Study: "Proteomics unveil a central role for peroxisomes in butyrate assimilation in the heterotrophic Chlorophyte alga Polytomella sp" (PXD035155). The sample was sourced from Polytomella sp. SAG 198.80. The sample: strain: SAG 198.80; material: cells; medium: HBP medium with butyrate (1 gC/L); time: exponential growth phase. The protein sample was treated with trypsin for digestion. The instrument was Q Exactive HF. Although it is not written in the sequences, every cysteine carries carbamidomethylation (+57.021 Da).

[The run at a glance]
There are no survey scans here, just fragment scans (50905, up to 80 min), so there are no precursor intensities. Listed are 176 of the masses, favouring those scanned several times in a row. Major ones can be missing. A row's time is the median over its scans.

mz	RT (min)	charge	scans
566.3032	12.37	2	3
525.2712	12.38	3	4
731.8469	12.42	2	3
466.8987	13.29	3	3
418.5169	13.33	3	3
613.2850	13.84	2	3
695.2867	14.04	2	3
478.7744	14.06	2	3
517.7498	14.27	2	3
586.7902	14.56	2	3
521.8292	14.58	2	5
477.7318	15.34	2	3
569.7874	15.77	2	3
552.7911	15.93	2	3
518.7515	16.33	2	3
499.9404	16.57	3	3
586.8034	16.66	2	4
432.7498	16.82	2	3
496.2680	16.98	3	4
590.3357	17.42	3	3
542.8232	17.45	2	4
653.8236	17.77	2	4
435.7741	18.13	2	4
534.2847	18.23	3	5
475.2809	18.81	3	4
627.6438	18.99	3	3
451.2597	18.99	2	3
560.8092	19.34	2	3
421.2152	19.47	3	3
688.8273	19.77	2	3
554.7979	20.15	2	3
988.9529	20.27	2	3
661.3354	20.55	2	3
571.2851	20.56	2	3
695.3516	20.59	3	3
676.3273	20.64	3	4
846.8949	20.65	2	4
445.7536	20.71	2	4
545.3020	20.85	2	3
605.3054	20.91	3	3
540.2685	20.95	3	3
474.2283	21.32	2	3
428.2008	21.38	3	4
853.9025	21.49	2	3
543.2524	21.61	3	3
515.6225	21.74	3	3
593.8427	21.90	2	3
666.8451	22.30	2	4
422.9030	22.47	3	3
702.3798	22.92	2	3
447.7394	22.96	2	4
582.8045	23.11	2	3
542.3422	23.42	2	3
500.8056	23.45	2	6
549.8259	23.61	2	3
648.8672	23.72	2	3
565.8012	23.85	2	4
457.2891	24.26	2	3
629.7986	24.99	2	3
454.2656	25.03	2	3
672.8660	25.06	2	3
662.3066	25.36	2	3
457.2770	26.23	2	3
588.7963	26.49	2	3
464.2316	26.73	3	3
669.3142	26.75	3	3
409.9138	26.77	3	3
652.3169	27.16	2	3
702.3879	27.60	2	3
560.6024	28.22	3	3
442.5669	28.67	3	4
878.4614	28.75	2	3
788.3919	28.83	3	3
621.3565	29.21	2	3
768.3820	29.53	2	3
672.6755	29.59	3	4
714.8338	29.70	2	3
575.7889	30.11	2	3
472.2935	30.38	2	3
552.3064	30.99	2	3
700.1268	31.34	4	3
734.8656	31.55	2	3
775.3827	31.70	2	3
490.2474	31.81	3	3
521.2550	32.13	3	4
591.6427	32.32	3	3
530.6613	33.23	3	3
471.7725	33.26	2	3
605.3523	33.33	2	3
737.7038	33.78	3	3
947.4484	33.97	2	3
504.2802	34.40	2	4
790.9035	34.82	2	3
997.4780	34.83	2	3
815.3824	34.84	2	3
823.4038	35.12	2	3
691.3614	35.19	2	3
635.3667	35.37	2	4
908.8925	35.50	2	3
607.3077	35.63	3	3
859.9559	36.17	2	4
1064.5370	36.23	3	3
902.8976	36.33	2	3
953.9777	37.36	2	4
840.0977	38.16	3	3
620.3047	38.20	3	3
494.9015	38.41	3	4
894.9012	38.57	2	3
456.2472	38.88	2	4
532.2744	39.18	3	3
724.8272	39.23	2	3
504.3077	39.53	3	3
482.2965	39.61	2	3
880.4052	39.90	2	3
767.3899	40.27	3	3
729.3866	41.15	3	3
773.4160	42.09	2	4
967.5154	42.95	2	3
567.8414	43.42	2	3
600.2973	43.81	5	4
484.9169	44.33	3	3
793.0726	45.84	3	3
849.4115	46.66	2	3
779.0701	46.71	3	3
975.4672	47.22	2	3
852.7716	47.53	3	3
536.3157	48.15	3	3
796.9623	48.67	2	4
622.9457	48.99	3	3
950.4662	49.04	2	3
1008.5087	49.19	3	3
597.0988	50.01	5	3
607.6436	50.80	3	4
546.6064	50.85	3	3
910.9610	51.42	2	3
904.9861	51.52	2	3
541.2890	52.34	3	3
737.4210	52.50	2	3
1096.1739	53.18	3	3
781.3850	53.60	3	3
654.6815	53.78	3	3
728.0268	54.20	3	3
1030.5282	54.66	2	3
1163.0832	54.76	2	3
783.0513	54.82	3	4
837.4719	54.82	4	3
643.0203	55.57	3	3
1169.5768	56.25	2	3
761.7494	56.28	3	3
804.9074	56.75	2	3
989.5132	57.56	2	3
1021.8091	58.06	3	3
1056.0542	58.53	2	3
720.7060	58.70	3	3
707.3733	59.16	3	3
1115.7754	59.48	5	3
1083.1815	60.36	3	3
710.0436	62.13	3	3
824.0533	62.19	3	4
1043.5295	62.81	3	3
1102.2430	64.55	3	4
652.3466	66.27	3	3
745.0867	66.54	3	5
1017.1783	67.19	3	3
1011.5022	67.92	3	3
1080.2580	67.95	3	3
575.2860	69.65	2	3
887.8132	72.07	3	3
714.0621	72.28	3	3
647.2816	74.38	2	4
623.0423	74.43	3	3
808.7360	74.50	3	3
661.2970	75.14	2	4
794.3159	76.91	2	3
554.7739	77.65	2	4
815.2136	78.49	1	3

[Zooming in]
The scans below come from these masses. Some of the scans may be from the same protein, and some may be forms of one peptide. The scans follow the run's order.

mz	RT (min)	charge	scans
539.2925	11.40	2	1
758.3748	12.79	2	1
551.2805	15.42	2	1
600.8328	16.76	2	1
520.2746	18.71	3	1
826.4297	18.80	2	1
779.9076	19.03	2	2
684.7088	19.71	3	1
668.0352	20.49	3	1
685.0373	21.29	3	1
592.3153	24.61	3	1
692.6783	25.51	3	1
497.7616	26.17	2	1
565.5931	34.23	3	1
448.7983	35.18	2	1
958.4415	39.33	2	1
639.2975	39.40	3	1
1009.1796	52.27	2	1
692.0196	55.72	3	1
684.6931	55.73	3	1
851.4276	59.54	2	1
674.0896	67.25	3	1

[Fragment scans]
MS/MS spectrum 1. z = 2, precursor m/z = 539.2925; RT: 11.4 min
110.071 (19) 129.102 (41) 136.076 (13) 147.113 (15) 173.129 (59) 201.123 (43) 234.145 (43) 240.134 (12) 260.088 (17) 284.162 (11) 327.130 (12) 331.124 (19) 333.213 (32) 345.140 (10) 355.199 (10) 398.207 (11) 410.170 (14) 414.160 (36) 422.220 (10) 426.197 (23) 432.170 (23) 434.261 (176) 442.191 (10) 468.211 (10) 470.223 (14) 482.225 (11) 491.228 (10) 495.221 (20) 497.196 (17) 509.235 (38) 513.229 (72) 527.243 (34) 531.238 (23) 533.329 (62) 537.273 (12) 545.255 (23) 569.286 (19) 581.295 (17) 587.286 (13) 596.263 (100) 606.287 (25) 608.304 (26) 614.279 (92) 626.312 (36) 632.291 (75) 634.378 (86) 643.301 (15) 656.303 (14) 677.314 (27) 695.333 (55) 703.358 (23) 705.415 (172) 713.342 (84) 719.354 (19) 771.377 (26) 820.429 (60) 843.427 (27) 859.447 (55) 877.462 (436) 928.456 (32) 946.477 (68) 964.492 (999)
Matched peaks: {"129.102": "y1-H2O", "147.113": "y1", "173.129": "a2", "201.123": "b2", "234.145": "y2", "240.134": "b3-H2O", "260.088": "int SGD", "331.124": "int SGDA", "333.213": "y3", "345.140": "int GDAT", "426.197": "b5-H2O", "434.261": "y4", "527.243": "b6-H2O", "533.329": "y5", "545.255": "b6", "626.312": "b7-H2O", "634.378": "y6", "705.415": "y7", "859.447": "y9-H2O", "877.462": "y9", "946.477": "y10-H2O", "964.492": "y10"}
Putative peptide: ISGDATVTVSK (prob. 0.99)
Protein: Uncharacterized protein (PPAR00522_LOCUS17673, A0A7S0VB51, Polytomella parva)

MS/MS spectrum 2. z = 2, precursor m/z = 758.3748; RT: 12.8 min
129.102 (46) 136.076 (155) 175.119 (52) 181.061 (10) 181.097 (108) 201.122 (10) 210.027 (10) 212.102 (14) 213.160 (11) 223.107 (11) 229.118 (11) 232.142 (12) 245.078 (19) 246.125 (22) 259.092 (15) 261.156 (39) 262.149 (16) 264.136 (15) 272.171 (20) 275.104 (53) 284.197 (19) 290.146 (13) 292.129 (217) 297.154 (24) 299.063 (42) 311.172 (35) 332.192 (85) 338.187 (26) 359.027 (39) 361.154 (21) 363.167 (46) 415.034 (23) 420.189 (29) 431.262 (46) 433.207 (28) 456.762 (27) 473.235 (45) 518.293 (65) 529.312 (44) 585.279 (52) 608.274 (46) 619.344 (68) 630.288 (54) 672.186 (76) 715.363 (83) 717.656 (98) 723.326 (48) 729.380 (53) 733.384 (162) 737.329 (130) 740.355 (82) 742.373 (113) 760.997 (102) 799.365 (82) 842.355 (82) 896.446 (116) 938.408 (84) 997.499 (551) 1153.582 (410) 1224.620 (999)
Matched peaks: {"129.102": "y1-H2O", "136.076": "immonium Y", "201.122": "int VT", "261.156": "y2", "264.136": "a2", "275.104": "b2-NH3", "292.129": "b2", "332.192": "y3", "363.167": "b3", "420.189": "b4", "431.262": "y4", "518.293": "y5", "619.344": "y6", "733.384": "y7", "896.446": "y8", "997.499": "y9", "1153.582": "y11", "1224.620": "y12"}
Putative peptide: YQAGVTYNTSVANK (prob. 0.99)
Protein: Uncharacterized protein (PPAR00522_LOCUS17673, A0A7S0VB51, Polytomella parva)

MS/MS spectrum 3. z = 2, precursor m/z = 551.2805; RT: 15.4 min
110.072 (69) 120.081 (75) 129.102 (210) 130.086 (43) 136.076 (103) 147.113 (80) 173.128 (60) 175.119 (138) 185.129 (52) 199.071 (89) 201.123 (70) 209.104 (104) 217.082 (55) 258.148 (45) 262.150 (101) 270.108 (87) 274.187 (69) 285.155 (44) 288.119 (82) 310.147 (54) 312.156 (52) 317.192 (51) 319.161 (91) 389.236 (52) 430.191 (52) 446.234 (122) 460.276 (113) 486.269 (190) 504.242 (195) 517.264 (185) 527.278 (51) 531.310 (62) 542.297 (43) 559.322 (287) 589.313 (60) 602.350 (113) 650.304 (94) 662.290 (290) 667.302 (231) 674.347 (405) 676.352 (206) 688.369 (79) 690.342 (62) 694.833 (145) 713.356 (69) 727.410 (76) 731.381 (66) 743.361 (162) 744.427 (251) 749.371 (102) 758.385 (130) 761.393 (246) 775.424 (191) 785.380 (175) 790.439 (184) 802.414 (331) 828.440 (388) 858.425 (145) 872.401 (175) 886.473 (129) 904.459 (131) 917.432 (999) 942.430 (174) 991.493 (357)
Matched peaks: {"175.119": "y1", "185.129": "b2", "317.192": "y3", "446.234": "y4", "542.297": "y5-NH3", "559.322": "y5", "674.347": "y6", "785.380": "b7", "802.414": "y7", "917.432": "y8"}
Putative peptide: ALDQDLEAAR (prob. 0.99)
Protein: ATP-dependent RNA helicase Ski2/MTR4 C-terminal domain-containing protein (PPAR00522_LOCUS15418, A0A7S0YKV1, Polytomella parva)

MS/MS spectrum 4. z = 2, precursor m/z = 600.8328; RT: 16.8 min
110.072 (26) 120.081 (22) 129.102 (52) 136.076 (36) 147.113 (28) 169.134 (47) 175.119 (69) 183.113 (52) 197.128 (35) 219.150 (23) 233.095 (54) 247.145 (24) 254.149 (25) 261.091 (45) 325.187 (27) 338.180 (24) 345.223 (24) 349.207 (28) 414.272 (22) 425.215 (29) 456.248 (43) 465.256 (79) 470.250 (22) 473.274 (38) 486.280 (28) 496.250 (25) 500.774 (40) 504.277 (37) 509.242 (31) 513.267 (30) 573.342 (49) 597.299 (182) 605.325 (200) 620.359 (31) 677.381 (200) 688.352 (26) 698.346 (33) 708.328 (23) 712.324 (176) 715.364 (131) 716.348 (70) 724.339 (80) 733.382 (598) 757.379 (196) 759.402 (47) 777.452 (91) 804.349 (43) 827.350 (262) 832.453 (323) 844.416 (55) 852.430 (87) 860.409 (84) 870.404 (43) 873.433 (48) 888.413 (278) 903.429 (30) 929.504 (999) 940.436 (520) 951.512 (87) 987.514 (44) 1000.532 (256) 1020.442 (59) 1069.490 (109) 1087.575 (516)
Matched peaks: {"169.134": "int PV-CO", "175.119": "y1", "183.113": "b2-H2O", "197.128": "int PV", "254.149": "b3-H2O", "325.187": "int PVQ", "456.248": "y8-H2O²⁺", "465.256": "y8²⁺", "500.774": "y9²⁺", "504.277": "y4", "513.267": "int PVQTS", "605.325": "y5", "733.382": "y6", "832.453": "y7", "929.504": "y8", "1000.532": "y9", "1087.575": "y10"}
Putative peptide: ISAPVQTSLER (prob. 0.99)
Protein: Solanesyl diphosphate synthase (PPAR00522_LOCUS5736, A0A7S0YGP5, Polytomella parva)
Looks chimeric with: MELDDTASYR (2+, m/z 600.76): b2 261.091, y2 338.180, y3 425.215, y4 496.250, y5 597.299, y6 712.324, y7 827.350, y8 940.436

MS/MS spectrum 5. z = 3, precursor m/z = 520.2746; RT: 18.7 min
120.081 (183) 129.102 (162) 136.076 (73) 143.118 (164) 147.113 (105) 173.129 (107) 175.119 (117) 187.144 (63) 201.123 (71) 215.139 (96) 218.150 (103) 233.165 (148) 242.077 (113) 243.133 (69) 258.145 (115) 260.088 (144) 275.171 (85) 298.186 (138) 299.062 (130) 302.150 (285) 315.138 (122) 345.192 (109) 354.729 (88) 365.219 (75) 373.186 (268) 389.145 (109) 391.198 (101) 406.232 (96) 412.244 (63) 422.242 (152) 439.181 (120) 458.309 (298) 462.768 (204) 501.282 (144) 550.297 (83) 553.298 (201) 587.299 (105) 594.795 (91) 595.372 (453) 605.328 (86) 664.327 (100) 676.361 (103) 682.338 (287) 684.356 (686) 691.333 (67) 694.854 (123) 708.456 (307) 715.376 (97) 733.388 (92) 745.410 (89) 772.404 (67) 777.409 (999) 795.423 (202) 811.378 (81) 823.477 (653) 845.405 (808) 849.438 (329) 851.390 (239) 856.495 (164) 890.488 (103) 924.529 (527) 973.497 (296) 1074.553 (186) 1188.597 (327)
Matched peaks: {"120.081": "immonium F", "129.102": "y1-H2O", "136.076": "immonium Y", "143.118": "a2", "147.113": "y1", "201.123": "y2-NH3", "218.150": "y2", "406.232": "y4", "553.298": "y5", "594.795": "y10²⁺", "664.327": "y6-H2O", "682.338": "y6", "694.854": "y12²⁺", "845.405": "y7", "973.497": "y8", "1074.553": "y9", "1188.597": "y10"}
Putative peptide: GLTVNTKYEFSTAK (prob. 0.99)
Protein: Uncharacterized protein (PPAR00522_LOCUS17673, A0A7S0VB51, Polytomella parva)

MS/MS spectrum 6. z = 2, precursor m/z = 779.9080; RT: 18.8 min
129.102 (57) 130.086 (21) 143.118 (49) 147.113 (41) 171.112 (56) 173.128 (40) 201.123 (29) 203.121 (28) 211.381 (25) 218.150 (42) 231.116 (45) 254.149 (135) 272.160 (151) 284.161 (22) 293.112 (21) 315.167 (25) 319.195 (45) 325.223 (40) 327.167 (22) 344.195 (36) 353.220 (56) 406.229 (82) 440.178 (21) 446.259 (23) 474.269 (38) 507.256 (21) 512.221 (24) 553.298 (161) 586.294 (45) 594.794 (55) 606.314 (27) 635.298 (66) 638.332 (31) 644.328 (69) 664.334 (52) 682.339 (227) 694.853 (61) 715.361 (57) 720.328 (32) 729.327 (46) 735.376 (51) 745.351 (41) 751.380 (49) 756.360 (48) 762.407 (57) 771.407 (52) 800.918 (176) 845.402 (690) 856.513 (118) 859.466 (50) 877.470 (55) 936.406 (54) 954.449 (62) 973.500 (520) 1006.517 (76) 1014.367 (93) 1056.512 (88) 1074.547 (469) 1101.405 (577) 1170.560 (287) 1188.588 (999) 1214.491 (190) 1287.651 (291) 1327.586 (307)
Same neutral mass as scan 5, in a different charge state and at about the same time. Shared peaks include scan 5's y5, y6, y7, y8, y9, y10, y10²⁺ and y12²⁺.
Matched peaks: {"129.102": "y1-H2O", "130.086": "y1-NH3", "143.118": "a2", "147.113": "y1", "171.112": "b2", "201.123": "y2-NH3", "218.150": "y2", "254.149": "b3-H2O", "272.160": "b3", "293.112": "int YE", "315.167": "int TVN", "319.195": "y3", "353.220": "b4-H2O", "406.229": "y4", "440.178": "int YEF", "507.256": "int NTKY", "553.298": "y5", "586.294": "y10-NH3²⁺", "594.794": "y10²⁺", "644.328": "y11²⁺", "664.334": "y6-H2O", "682.339": "y6", "694.853": "y12²⁺", "845.402": "y7", "859.466": "b8-H2O", "877.470": "b8", "973.500": "y8", "1006.517": "b9", "1074.547": "y9", "1170.560": "y10-H2O", "1188.588": "y10", "1287.651": "y11"}
Putative peptide: GLTVNTKYEFSTAK (prob. 0.99)
Protein: Uncharacterized protein (PPAR00522_LOCUS17673, A0A7S0VB51, Polytomella parva)

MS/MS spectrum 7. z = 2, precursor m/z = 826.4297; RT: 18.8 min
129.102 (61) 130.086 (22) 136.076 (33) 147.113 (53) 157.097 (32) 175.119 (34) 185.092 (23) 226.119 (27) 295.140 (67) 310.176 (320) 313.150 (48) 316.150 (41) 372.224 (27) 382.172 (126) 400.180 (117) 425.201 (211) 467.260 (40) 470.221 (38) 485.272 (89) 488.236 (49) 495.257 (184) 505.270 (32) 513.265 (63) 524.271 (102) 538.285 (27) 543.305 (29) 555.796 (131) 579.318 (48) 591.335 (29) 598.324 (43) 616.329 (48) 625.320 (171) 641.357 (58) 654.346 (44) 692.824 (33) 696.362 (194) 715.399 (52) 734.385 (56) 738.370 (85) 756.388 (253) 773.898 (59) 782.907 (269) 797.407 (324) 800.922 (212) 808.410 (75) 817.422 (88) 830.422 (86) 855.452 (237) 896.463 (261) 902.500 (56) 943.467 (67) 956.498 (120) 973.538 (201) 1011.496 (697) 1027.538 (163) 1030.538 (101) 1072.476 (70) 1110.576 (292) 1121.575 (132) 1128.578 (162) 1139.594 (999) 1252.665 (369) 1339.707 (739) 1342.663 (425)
Matched peaks: {"129.102": "y1-H2O", "130.086": "y1-NH3", "136.076": "immonium Y", "147.113": "y1", "157.097": "a2", "185.092": "b2", "226.119": "int PQ", "295.140": "b3-H2O", "310.176": "y2", "313.150": "b3", "316.150": "int DVT", "382.172": "b4-H2O", "400.180": "b4", "425.201": "y3", "485.272": "a5", "495.257": "b5-H2O", "505.270": "b10-H2O²⁺", "513.265": "b5", "524.271": "y4", "555.796": "b11-H2O²⁺", "625.320": "y5", "641.357": "b6", "696.362": "y6", "734.385": "y13²⁺", "738.370": "b7-H2O", "756.388": "b7", "773.898": "y14-H2O²⁺", "782.907": "y14²⁺", "797.407": "y7", "817.422": "precursor-H2O²⁺", "855.452": "b8", "896.463": "y8", "956.498": "b9", "1011.496": "y9", "1027.538": "b10", "1110.576": "b11-H2O", "1121.575": "y10-H2O", "1128.578": "b11", "1139.594": "y10", "1252.665": "y11", "1339.707": "y12", "1342.663": "b13"}
Putative peptide: SPQSLKDVTATVDYK (prob. 0.99)
Protein: Uncharacterized protein (PPAR00522_LOCUS17673, A0A7S0VB51, Polytomella parva)

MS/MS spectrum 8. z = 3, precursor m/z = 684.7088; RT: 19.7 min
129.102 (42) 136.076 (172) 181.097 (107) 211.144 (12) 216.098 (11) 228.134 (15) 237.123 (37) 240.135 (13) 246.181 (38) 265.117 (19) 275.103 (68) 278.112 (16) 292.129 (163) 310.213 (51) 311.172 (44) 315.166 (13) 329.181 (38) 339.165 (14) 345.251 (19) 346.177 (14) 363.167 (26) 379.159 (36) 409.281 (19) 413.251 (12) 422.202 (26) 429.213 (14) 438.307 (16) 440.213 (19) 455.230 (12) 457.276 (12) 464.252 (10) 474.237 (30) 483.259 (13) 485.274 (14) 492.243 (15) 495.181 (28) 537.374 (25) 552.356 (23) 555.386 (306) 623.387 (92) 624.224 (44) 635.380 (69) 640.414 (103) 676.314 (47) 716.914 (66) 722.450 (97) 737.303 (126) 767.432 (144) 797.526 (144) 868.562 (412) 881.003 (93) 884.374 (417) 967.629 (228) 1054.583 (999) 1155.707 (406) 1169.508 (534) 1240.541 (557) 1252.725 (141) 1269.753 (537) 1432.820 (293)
Relative to scan 2, the neutral mass is about 536.37 Da heavier. Recurring here: scan 2's b2 and b3. Moved by the same mass: that scan's y2 to 797.526 (y7 here), y3 to 868.562 (y8 here), y4 to 967.629 (y9 here), y6 to 1155.707 (y11 here), y7 to 1269.753 (y12 here).
Matched peaks: {"129.102": "y1-H2O", "136.076": "immonium Y", "211.144": "int PL", "216.098": "int NT", "228.134": "int AGV", "237.123": "int TY-CO", "246.181": "y2", "265.117": "int TY", "275.103": "b2-NH3", "278.112": "int YN", "292.129": "b2", "310.213": "int PLV", "329.181": "int AGVT", "345.251": "y3", "363.167": "b3", "379.159": "int TYN", "409.281": "int PLVV", "413.251": "int VANK", "438.307": "int KPLV", "555.386": "y5", "635.380": "y12²⁺", "716.914": "y13²⁺", "767.432": "y14²⁺", "797.526": "y7", "868.562": "y8", "881.003": "y17²⁺", "967.629": "y9", "1155.707": "y11", "1252.725": "y12-NH3", "1269.753": "y12", "1432.820": "y13"}
Putative peptide: YQAGVTYNTSVANKPLVVK (prob. 0.99)
Protein: Uncharacterized protein (PPAR00522_LOCUS17673, A0A7S0VB51, Polytomella parva)
Looks chimeric with: KADGLFLECCR (2+, m/z 684.82): b3 315.166, b5 485.274, y3 495.181, y4 624.224, y5 737.303, y6 884.374, y9 1169.508, y10 1240.541

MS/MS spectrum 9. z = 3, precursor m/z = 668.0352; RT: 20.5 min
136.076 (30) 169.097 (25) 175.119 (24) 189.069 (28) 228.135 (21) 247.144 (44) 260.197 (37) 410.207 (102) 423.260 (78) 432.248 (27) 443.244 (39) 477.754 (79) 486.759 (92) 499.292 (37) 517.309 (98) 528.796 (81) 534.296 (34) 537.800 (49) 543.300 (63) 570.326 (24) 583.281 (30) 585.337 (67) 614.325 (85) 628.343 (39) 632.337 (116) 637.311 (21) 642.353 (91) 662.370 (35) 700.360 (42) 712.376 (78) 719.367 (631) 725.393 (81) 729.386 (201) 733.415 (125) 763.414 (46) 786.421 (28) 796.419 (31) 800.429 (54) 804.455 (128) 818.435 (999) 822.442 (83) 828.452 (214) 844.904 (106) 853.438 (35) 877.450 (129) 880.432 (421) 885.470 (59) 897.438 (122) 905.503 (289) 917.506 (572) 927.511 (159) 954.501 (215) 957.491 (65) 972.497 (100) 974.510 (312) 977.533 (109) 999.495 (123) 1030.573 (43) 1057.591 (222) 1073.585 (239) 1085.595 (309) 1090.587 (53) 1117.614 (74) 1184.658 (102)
Matched peaks: {"175.119": "y1", "443.244": "b8²⁺", "477.754": "b9-H2O²⁺", "486.759": "b9²⁺", "499.292": "b4", "517.309": "y4", "534.296": "b10-H2O²⁺", "543.300": "b10²⁺", "614.325": "b5", "632.337": "y5", "662.370": "precursor-NH3³⁺", "719.367": "y6", "796.419": "b7-H2O", "800.429": "y7-H2O", "818.435": "y7", "885.470": "b8", "917.506": "y8", "954.501": "b9-H2O", "972.497": "b9", "1030.573": "y9", "1085.595": "b10", "1117.614": "y10", "1184.658": "b11"}
Putative peptide: VKRDDVTASLVVSDQTLR (prob. 0.99)
Protein: Uncharacterized protein (PPAR00522_LOCUS17673, A0A7S0VB51, Polytomella parva)
Looks chimeric with: VQASLNSNTYVVSGPNQVK (3+, m/z 669.02): b2 228.135, y5 585.337, y6 642.353, b7 700.360, y7 729.386, y8 828.452, y10 1090.587

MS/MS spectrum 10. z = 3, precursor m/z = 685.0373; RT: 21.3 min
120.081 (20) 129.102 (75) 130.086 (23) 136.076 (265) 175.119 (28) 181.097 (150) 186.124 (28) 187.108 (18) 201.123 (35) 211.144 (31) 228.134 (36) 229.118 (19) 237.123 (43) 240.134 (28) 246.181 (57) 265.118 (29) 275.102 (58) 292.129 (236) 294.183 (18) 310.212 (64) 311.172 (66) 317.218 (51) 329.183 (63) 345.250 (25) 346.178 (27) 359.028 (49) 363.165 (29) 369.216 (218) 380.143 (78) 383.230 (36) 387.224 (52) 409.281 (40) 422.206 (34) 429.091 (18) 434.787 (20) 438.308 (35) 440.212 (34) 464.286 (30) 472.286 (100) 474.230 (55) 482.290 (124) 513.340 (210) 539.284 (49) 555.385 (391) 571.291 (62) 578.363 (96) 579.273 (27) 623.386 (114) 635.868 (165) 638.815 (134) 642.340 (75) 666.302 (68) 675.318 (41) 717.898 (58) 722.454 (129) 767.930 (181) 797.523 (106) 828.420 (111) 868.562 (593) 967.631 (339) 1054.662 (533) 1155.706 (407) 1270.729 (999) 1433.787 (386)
Relative to scan 8, this peptide measures about 0.99 Da heavier. The peaks in common include scan 8's b3, y2, y3, y5, y7, y8, y9 and y11. Shifted by that mass, divided by the ion's charge: that scan's y12 to 1270.729, y12²⁺ to 635.868, y13 to 1433.787, y14²⁺ to 767.930.
Matched peaks: {"129.102": "y1-H2O", "130.086": "y1-NH3", "136.076": "immonium Y", "187.108": "int SV", "201.123": "int VT", "211.144": "int PL", "228.134": "int AGV", "237.123": "int TY-CO", "246.181": "y2", "265.118": "int TY", "275.102": "b2-NH3", "292.129": "b2", "310.212": "int PLV", "329.183": "int AGVT", "345.250": "y3", "363.165": "b3", "380.143": "int TYN[Deamidated]", "409.281": "int PLVV", "434.787": "y8²⁺", "438.308": "int KPLV", "555.385": "y5", "578.363": "y11²⁺", "635.868": "y12²⁺", "767.930": "y14²⁺", "797.523": "y7", "868.562": "y8", "967.631": "y9", "1054.662": "y10", "1155.706": "y11", "1270.729": "y12", "1433.787": "y13"}
Putative peptide: YQAGVTYN[Deamidated]TSVANKPLVVK (prob. 0.99)
Protein: Uncharacterized protein (PPAR00522_LOCUS17673, A0A7S0VB51, Polytomella parva)

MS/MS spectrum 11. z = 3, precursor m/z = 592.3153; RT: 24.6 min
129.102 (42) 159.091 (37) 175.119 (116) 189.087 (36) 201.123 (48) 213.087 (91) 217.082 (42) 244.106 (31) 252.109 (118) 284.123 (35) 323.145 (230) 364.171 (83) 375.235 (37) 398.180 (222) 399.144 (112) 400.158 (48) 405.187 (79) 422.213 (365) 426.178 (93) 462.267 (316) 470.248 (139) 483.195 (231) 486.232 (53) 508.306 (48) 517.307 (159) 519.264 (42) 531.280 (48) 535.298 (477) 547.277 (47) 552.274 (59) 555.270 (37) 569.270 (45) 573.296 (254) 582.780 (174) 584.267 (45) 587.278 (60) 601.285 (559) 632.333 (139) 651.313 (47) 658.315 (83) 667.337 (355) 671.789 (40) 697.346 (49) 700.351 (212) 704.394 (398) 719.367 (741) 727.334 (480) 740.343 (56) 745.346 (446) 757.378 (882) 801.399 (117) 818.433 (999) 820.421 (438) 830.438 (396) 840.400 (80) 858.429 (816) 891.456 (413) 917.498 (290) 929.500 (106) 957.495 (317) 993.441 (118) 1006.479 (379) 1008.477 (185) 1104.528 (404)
Compared with scan 9, the neutral mass is about 227.16 Da lighter. Recurring here: that scan's y1, y4, y5, y6, y7 and y8. Shifted by that mass: scan 9's b8 to 658.315 (b6 here), b9 to 745.346 (b7 here), b10 to 858.429 (b8 here), b11 to 957.495 (b9 here).
Matched peaks: {"175.119": "y1", "364.171": "b7-H2O²⁺", "470.248": "b9-H2O²⁺", "486.232": "b4", "517.307": "y4", "569.270": "b5-H2O", "587.278": "b5", "632.333": "y5", "658.315": "b6", "719.367": "y6", "727.334": "b7-H2O", "745.346": "b7", "818.433": "y7", "830.438": "a8", "858.429": "b8", "917.498": "y8", "929.500": "a9", "957.495": "b9"}
Putative peptide: RDDVTASLVVSDQTLR (prob. 0.99)
Protein: Uncharacterized protein (PPAR00522_LOCUS17673, A0A7S0VB51, Polytomella parva)

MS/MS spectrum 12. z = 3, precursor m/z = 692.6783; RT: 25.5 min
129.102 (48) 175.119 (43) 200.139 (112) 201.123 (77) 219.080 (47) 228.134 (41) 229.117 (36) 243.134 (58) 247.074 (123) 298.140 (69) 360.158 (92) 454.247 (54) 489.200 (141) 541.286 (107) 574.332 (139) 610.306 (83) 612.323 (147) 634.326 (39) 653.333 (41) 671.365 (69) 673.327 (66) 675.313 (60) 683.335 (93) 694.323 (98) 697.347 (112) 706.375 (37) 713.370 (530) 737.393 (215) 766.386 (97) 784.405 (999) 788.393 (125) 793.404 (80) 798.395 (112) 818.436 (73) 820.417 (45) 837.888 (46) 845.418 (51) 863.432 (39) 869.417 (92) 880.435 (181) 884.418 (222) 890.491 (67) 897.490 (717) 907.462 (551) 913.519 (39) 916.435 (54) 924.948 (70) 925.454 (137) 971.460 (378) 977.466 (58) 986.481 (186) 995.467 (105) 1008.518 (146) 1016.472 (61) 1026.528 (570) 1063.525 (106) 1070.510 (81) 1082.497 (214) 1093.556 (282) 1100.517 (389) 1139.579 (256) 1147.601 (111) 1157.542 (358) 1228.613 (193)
Matched peaks: {"129.102": "y1-H2O", "200.139": "a2", "228.134": "b2", "697.347": "y7", "788.393": "y15²⁺", "798.395": "y8", "916.435": "y18-NH3²⁺", "924.948": "y18²⁺", "925.454": "y18²⁺ M+1", "986.481": "y10", "1082.497": "y11-H2O", "1100.517": "y11", "1228.613": "y12"}
Putative peptide: NLGTDFSLKNTSTSGSATFK (prob. 0.90)
Protein: Uncharacterized protein (PPAR00522_LOCUS17673, A0A7S0VB51, Polytomella parva)

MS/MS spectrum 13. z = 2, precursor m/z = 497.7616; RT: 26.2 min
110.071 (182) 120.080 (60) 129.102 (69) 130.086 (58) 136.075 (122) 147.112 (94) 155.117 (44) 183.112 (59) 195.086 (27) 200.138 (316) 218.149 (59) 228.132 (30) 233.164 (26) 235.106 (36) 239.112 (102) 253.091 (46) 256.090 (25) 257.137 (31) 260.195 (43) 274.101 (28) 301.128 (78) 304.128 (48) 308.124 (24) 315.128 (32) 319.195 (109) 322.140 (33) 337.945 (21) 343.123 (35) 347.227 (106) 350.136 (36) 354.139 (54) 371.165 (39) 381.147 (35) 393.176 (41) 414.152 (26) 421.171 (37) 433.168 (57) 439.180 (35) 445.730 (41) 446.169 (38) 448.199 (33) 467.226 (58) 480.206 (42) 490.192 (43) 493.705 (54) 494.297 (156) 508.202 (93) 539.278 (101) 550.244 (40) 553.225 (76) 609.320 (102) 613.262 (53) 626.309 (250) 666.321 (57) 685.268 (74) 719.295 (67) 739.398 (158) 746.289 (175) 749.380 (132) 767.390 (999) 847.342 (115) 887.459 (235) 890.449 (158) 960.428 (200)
Matched peaks: {"120.080": "immonium F", "129.102": "y1-H2O", "130.086": "y1-NH3", "147.112": "y1", "200.138": "a2", "228.132": "b2", "256.090": "int GTD-H2O", "260.195": "y2", "274.101": "int GTD", "347.227": "y3", "350.136": "int DFS", "421.171": "int GTDF", "494.297": "y4", "609.320": "y5", "749.380": "y7-H2O", "767.390": "y7"}
Putative peptide: NLGTDFSLK (prob. 0.99)
Protein: Uncharacterized protein (PPAR00522_LOCUS17673, A0A7S0VB51, Polytomella parva)

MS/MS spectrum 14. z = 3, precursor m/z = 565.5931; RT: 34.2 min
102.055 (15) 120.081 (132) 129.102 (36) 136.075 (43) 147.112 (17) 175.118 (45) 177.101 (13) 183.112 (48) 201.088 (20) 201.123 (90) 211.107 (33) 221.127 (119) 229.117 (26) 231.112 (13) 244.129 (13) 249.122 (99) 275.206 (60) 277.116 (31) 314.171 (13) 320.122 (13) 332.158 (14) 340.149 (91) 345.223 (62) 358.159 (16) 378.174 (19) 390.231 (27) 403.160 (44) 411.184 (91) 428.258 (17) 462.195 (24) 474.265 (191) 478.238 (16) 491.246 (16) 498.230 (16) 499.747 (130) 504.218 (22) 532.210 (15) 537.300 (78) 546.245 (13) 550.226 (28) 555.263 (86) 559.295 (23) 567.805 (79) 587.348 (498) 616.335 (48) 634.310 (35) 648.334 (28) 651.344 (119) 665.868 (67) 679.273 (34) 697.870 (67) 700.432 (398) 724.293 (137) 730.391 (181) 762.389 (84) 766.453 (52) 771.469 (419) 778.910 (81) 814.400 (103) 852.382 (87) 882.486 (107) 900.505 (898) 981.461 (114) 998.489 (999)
Matched peaks: {"102.055": "immonium E", "120.081": "immonium F", "129.102": "y1-H2O", "136.075": "immonium Y", "147.112": "y1", "275.206": "y2", "320.122": "b3", "390.231": "y3", "403.160": "b4-H2O", "462.195": "int PSYN", "499.747": "y8²⁺", "537.300": "y4", "550.226": "b5-H2O", "555.263": "y9-H2O²⁺", "634.310": "y5-NH3", "651.344": "y5", "679.273": "b6-H2O", "724.293": "int PSYNFD", "814.400": "y6", "981.461": "y8-NH3", "998.489": "y8"}
Putative peptide: DGFTFEPSYNFDKK (prob. 0.99)
Protein: Uncharacterized protein (PPAR00522_LOCUS17673, A0A7S0VB51, Polytomella parva)

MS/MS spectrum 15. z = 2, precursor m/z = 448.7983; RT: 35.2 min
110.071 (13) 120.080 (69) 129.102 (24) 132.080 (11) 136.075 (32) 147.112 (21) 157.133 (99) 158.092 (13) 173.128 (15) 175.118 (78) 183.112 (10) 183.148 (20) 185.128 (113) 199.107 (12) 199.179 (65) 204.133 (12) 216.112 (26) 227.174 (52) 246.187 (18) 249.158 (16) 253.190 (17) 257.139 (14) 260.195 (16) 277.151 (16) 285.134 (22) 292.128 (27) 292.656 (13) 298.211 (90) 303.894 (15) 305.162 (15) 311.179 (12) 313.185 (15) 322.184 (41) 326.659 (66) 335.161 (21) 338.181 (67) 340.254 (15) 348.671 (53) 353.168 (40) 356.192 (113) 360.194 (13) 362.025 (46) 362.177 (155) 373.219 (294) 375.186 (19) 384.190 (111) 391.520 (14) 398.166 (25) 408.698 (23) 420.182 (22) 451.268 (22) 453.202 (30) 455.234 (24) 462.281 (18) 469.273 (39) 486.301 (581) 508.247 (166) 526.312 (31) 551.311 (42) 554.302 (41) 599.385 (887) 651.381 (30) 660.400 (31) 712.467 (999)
Matched peaks: {"157.133": "a2", "158.092": "y1-NH3", "175.118": "y1", "185.128": "b2", "199.107": "int PT", "199.179": "int LL-CO", "227.174": "int LL", "298.211": "b3", "356.192": "y3-NH3", "373.219": "y3", "469.273": "y4-NH3", "486.301": "y4", "599.385": "y5", "712.467": "y6"}
Putative peptide: ALLLLPTR (prob. 0.99)
Protein: CCAAT-binding factor domain-containing protein (PPAR00522_LOCUS6075, A0A7S0YD13, Polytomella parva)

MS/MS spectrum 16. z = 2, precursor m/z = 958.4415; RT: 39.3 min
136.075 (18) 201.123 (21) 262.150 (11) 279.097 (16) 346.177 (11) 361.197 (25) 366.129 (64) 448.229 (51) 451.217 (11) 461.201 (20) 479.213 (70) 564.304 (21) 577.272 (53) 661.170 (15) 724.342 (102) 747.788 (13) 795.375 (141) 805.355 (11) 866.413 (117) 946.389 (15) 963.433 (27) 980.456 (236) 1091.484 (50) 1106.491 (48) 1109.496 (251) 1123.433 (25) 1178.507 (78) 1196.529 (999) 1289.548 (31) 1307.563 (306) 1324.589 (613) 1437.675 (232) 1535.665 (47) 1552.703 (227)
Matched peaks: {"136.075": "immonium Y", "201.123": "b2", "262.150": "y2", "279.097": "int YD", "346.177": "b3-H2O", "366.129": "int SYD", "448.229": "y3", "451.217": "a4", "461.201": "b4-H2O", "479.213": "b4", "577.272": "y4", "724.342": "y5", "795.375": "y6", "866.413": "y7", "963.433": "y8-NH3", "980.456": "y8", "1091.484": "y9-H2O", "1109.496": "y9", "1196.529": "y10", "1307.563": "y11-NH3", "1324.589": "y11", "1437.675": "y12", "1535.665": "y13-NH3", "1552.703": "y13"}
Putative peptide: LSYDLQSENAAFEWSR (prob. 0.99)
Protein: Uncharacterized protein (PPAR00522_LOCUS17673, A0A7S0VB51, Polytomella parva)

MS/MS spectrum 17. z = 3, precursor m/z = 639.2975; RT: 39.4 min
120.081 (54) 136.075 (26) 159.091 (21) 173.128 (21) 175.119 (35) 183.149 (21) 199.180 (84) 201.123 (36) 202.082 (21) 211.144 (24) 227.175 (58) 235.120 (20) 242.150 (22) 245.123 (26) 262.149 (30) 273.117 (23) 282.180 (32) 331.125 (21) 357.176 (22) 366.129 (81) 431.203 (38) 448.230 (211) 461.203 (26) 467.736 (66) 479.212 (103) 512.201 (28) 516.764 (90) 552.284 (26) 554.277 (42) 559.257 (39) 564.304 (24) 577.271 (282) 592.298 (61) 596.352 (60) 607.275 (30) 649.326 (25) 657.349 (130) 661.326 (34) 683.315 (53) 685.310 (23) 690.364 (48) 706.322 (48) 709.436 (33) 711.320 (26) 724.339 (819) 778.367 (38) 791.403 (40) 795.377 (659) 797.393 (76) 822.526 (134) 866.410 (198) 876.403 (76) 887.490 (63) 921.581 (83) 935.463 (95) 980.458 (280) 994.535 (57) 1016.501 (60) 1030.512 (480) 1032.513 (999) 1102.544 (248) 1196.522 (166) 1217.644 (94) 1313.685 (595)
The same neutral mass as scan 16, at another charge and at about the same time. Recurring here: that scan's y2, y3, y4, y5, y6, y7, y8 and y10.
Matched peaks: {"120.081": "immonium F", "136.075": "immonium Y", "159.091": "immonium W", "173.128": "a2", "175.119": "y1", "201.123": "b2", "242.150": "int LQ", "245.123": "y2-NH3", "262.149": "y2", "331.125": "int SEN", "357.176": "int DLQ", "366.129": "int SYD", "431.203": "y3-NH3", "448.230": "y3", "461.203": "b4-H2O", "479.212": "b4", "559.257": "y4-H2O", "564.304": "a5", "577.271": "y4", "592.298": "b5", "706.322": "y5-H2O", "724.339": "y5", "795.377": "y6", "866.410": "y7", "980.458": "y8", "1196.522": "y10"}
Putative peptide: LSYDLQSENAAFEWSR (prob. 0.99)
Protein: Uncharacterized protein (PPAR00522_LOCUS17673, A0A7S0VB51, Polytomella parva)

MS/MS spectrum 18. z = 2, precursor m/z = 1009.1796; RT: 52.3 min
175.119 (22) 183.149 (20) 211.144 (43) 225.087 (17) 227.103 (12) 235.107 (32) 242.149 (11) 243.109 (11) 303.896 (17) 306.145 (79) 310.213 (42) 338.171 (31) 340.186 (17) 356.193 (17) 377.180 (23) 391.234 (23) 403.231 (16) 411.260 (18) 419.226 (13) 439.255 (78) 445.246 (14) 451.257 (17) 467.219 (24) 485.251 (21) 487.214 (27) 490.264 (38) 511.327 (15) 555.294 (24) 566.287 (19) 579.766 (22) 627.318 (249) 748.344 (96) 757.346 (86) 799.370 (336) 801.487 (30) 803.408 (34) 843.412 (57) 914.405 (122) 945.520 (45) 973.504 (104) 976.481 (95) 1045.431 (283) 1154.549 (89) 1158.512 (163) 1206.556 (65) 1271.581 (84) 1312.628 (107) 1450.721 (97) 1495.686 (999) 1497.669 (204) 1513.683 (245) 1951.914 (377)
Matched peaks: none made
Putative peptide: no reliable match

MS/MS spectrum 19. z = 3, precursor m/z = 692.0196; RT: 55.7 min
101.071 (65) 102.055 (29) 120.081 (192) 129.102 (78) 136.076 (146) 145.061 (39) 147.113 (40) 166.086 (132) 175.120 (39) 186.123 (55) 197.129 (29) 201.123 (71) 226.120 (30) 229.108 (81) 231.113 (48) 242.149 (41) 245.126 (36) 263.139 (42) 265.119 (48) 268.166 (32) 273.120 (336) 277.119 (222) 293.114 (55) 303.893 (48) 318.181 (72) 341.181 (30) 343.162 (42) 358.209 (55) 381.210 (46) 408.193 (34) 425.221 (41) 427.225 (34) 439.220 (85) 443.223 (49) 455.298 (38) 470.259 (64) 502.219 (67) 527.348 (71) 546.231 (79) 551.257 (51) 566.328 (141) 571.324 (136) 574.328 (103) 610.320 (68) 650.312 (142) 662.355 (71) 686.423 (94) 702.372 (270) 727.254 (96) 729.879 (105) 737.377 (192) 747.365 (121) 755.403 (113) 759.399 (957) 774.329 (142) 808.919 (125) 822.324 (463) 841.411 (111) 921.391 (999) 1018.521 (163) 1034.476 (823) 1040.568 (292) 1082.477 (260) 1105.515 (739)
Matched peaks: {"101.071": "immonium Q", "102.055": "immonium E", "120.081": "immonium F", "136.076": "immonium Y", "145.061": "b2", "166.086": "y1", "186.123": "int GK", "201.123": "int SI", "242.149": "int QI", "245.126": "a3", "263.139": "int VY", "265.119": "int YE-CO", "273.120": "b3", "277.119": "y2-H2O", "293.114": "int YE", "443.223": "b5", "470.259": "int PSITA", "571.324": "b6", "702.372": "b14²⁺", "755.403": "b8", "759.399": "b15²⁺", "822.324": "y6", "921.391": "y7", "1034.476": "y8", "1040.568": "b11", "1105.515": "y9"}
Putative peptide: SGQIGKPSITALVENVYEF with a sodium ion in place of a proton (+21.982 Da); the site is not settled (prob. 0.90)
Protein: Uncharacterized protein (PPAR00522_LOCUS17673, A0A7S0VB51, Polytomella parva)

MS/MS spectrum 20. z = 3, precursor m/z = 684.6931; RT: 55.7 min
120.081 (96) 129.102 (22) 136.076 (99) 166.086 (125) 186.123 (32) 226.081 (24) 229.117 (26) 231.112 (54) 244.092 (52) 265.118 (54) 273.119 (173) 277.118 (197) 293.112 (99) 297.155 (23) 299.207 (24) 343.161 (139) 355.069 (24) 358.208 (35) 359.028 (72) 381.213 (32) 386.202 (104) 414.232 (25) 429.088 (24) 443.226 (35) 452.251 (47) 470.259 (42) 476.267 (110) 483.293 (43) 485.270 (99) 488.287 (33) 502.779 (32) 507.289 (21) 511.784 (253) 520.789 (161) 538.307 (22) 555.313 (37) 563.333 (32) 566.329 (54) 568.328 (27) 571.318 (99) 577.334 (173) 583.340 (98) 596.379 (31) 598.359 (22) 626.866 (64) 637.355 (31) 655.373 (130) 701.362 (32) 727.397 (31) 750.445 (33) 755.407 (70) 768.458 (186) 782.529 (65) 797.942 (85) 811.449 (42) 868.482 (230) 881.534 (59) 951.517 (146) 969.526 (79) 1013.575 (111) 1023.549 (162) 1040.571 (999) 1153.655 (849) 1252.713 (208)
Compared with scan 19, the neutral mass is about 21.98 Da lighter. Recurring here: that scan's b3, b5, b6, b8, b11 and y1.
Matched peaks: {"120.081": "immonium F", "136.076": "immonium Y", "166.086": "y1", "186.123": "int GK", "226.081": "int EN-H2O", "229.117": "int VE", "244.092": "int EN", "265.118": "int YE-CO", "273.119": "b3", "277.118": "y2-H2O", "293.112": "int YE", "299.207": "int IGK", "343.161": "int VEN", "358.208": "a4", "386.202": "b4", "443.226": "b5", "470.259": "int PSITA", "476.267": "b10-H2O²⁺", "485.270": "b10²⁺", "511.784": "b11-H2O²⁺", "520.789": "b11²⁺", "568.328": "b12-H2O²⁺", "571.318": "b6", "577.334": "b12²⁺", "583.340": "int PSITAL", "626.866": "b13²⁺", "755.407": "b8", "797.942": "b16²⁺", "868.482": "b9", "951.517": "b10-H2O", "969.526": "b10", "1023.549": "b11-NH3", "1040.571": "b11", "1153.655": "b12", "1252.713": "b13"}
Putative peptide: SGQIGKPSITALVENVYEF (prob. 0.99)
Protein: Uncharacterized protein (PPAR00522_LOCUS17673, A0A7S0VB51, Polytomella parva)

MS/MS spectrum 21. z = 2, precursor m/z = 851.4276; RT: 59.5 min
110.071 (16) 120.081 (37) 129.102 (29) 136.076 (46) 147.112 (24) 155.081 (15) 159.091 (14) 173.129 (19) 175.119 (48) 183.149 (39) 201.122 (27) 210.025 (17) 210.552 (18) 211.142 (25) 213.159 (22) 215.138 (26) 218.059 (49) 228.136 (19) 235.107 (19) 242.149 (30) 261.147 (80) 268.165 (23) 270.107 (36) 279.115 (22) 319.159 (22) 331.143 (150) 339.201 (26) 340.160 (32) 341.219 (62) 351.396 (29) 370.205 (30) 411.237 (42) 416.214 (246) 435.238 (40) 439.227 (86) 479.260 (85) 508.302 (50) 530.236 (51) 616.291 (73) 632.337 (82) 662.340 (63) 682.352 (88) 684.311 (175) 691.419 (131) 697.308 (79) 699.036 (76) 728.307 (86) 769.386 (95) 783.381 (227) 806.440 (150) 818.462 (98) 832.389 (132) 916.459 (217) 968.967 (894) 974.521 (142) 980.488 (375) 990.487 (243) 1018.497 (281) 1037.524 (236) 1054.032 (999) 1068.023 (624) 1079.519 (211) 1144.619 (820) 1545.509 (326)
Matched peaks: none made
Putative peptide: unknown

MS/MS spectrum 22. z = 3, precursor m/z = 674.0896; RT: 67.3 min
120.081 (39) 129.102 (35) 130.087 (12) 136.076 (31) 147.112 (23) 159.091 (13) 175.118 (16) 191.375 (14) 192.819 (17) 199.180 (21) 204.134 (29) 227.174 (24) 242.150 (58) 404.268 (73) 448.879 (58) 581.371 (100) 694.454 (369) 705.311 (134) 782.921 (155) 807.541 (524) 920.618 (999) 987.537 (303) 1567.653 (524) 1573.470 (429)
Matched peaks: {"129.102": "y1-H2O", "130.087": "y1-NH3", "147.112": "y1", "175.118": "b3-H2O²⁺", "199.180": "int II-CO", "204.134": "y2", "227.174": "int II", "404.268": "b7²⁺", "581.371": "b5", "694.454": "b6", "807.541": "b7", "920.618": "b8", "987.537": "y10"}
Putative peptide: IRPTIILLIGQATAELLGK (prob. 0.90)
Protein: Solanesyl diphosphate synthase (PPAR00522_LOCUS5736, A0A7S0YGP5, Polytomella parva)

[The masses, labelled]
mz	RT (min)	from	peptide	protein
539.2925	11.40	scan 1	ISGDATVTVSK	Uncharacterized protein (A0A7S0VB51)
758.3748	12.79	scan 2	YQAGVTYNTSVANK	Uncharacterized protein (A0A7S0VB51)
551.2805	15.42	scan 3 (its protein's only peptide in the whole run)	ALDQDLEAAR	ATP-dependent RNA helicase Ski2/MTR4 C-terminal domain-containing protein (A0A7S0YKV1) (rests on one peptide)
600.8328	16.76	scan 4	ISAPVQTSLER	Solanesyl diphosphate synthase (A0A7S0YGP5)
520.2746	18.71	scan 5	GLTVNTKYEFSTAK	Uncharacterized protein (A0A7S0VB51)
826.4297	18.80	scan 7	SPQSLKDVTATVDYK	Uncharacterized protein (A0A7S0VB51)
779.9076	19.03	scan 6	GLTVNTKYEFSTAK	Uncharacterized protein (A0A7S0VB51)
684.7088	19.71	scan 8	YQAGVTYNTSVANKPLVVK	Uncharacterized protein (A0A7S0VB51)
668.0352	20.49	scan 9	VKRDDVTASLVVSDQTLR	Uncharacterized protein (A0A7S0VB51)
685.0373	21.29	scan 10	YQAGVTYN[Deamidated]TSVANKPLVVK	Uncharacterized protein (A0A7S0VB51)
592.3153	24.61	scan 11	RDDVTASLVVSDQTLR	Uncharacterized protein (A0A7S0VB51)
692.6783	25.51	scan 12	NLGTDFSLKNTSTSGSATFK	Uncharacterized protein (A0A7S0VB51)
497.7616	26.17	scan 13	NLGTDFSLK	Uncharacterized protein (A0A7S0VB51)
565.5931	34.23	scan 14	DGFTFEPSYNFDKK	Uncharacterized protein (A0A7S0VB51)
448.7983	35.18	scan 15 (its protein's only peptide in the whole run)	ALLLLPTR	CCAAT-binding factor domain-containing protein (A0A7S0YD13) (rests on one peptide)
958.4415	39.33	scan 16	LSYDLQSENAAFEWSR	Uncharacterized protein (A0A7S0VB51)
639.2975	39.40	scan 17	LSYDLQSENAAFEWSR	Uncharacterized protein (A0A7S0VB51)
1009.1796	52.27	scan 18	unknown	-
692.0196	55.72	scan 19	SGQIGKPSITALVENVYEF and a sodium ion in place of a proton (+21.982 Da), position not fixed by the fragments	Uncharacterized protein (A0A7S0VB51)
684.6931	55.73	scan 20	SGQIGKPSITALVENVYEF	Uncharacterized protein (A0A7S0VB51)
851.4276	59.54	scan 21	unknown	-
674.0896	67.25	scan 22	IRPTIILLIGQATAELLGK	Solanesyl diphosphate synthase (A0A7S0YGP5)

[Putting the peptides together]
- Scans 1, 2, 5, 6, 7, 8, 9, 10, 11, 12, 13, 14, 16, 17, 19 and 20: 12 peptides of Uncharacterized protein (PPAR00522_LOCUS17673, A0A7S0VB51, Polytomella parva). These scans cover residues 16-68, 74-106, 116-126, 149-162, 179-194 and 208-226 of its 226 residues.
- Scans 4 and 22: 2 peptides of Solanesyl diphosphate synthase (PPAR00522_LOCUS5736, A0A7S0YGP5, Polytomella parva). These scans cover residues 112-122 and 153-171 of its 438 residues.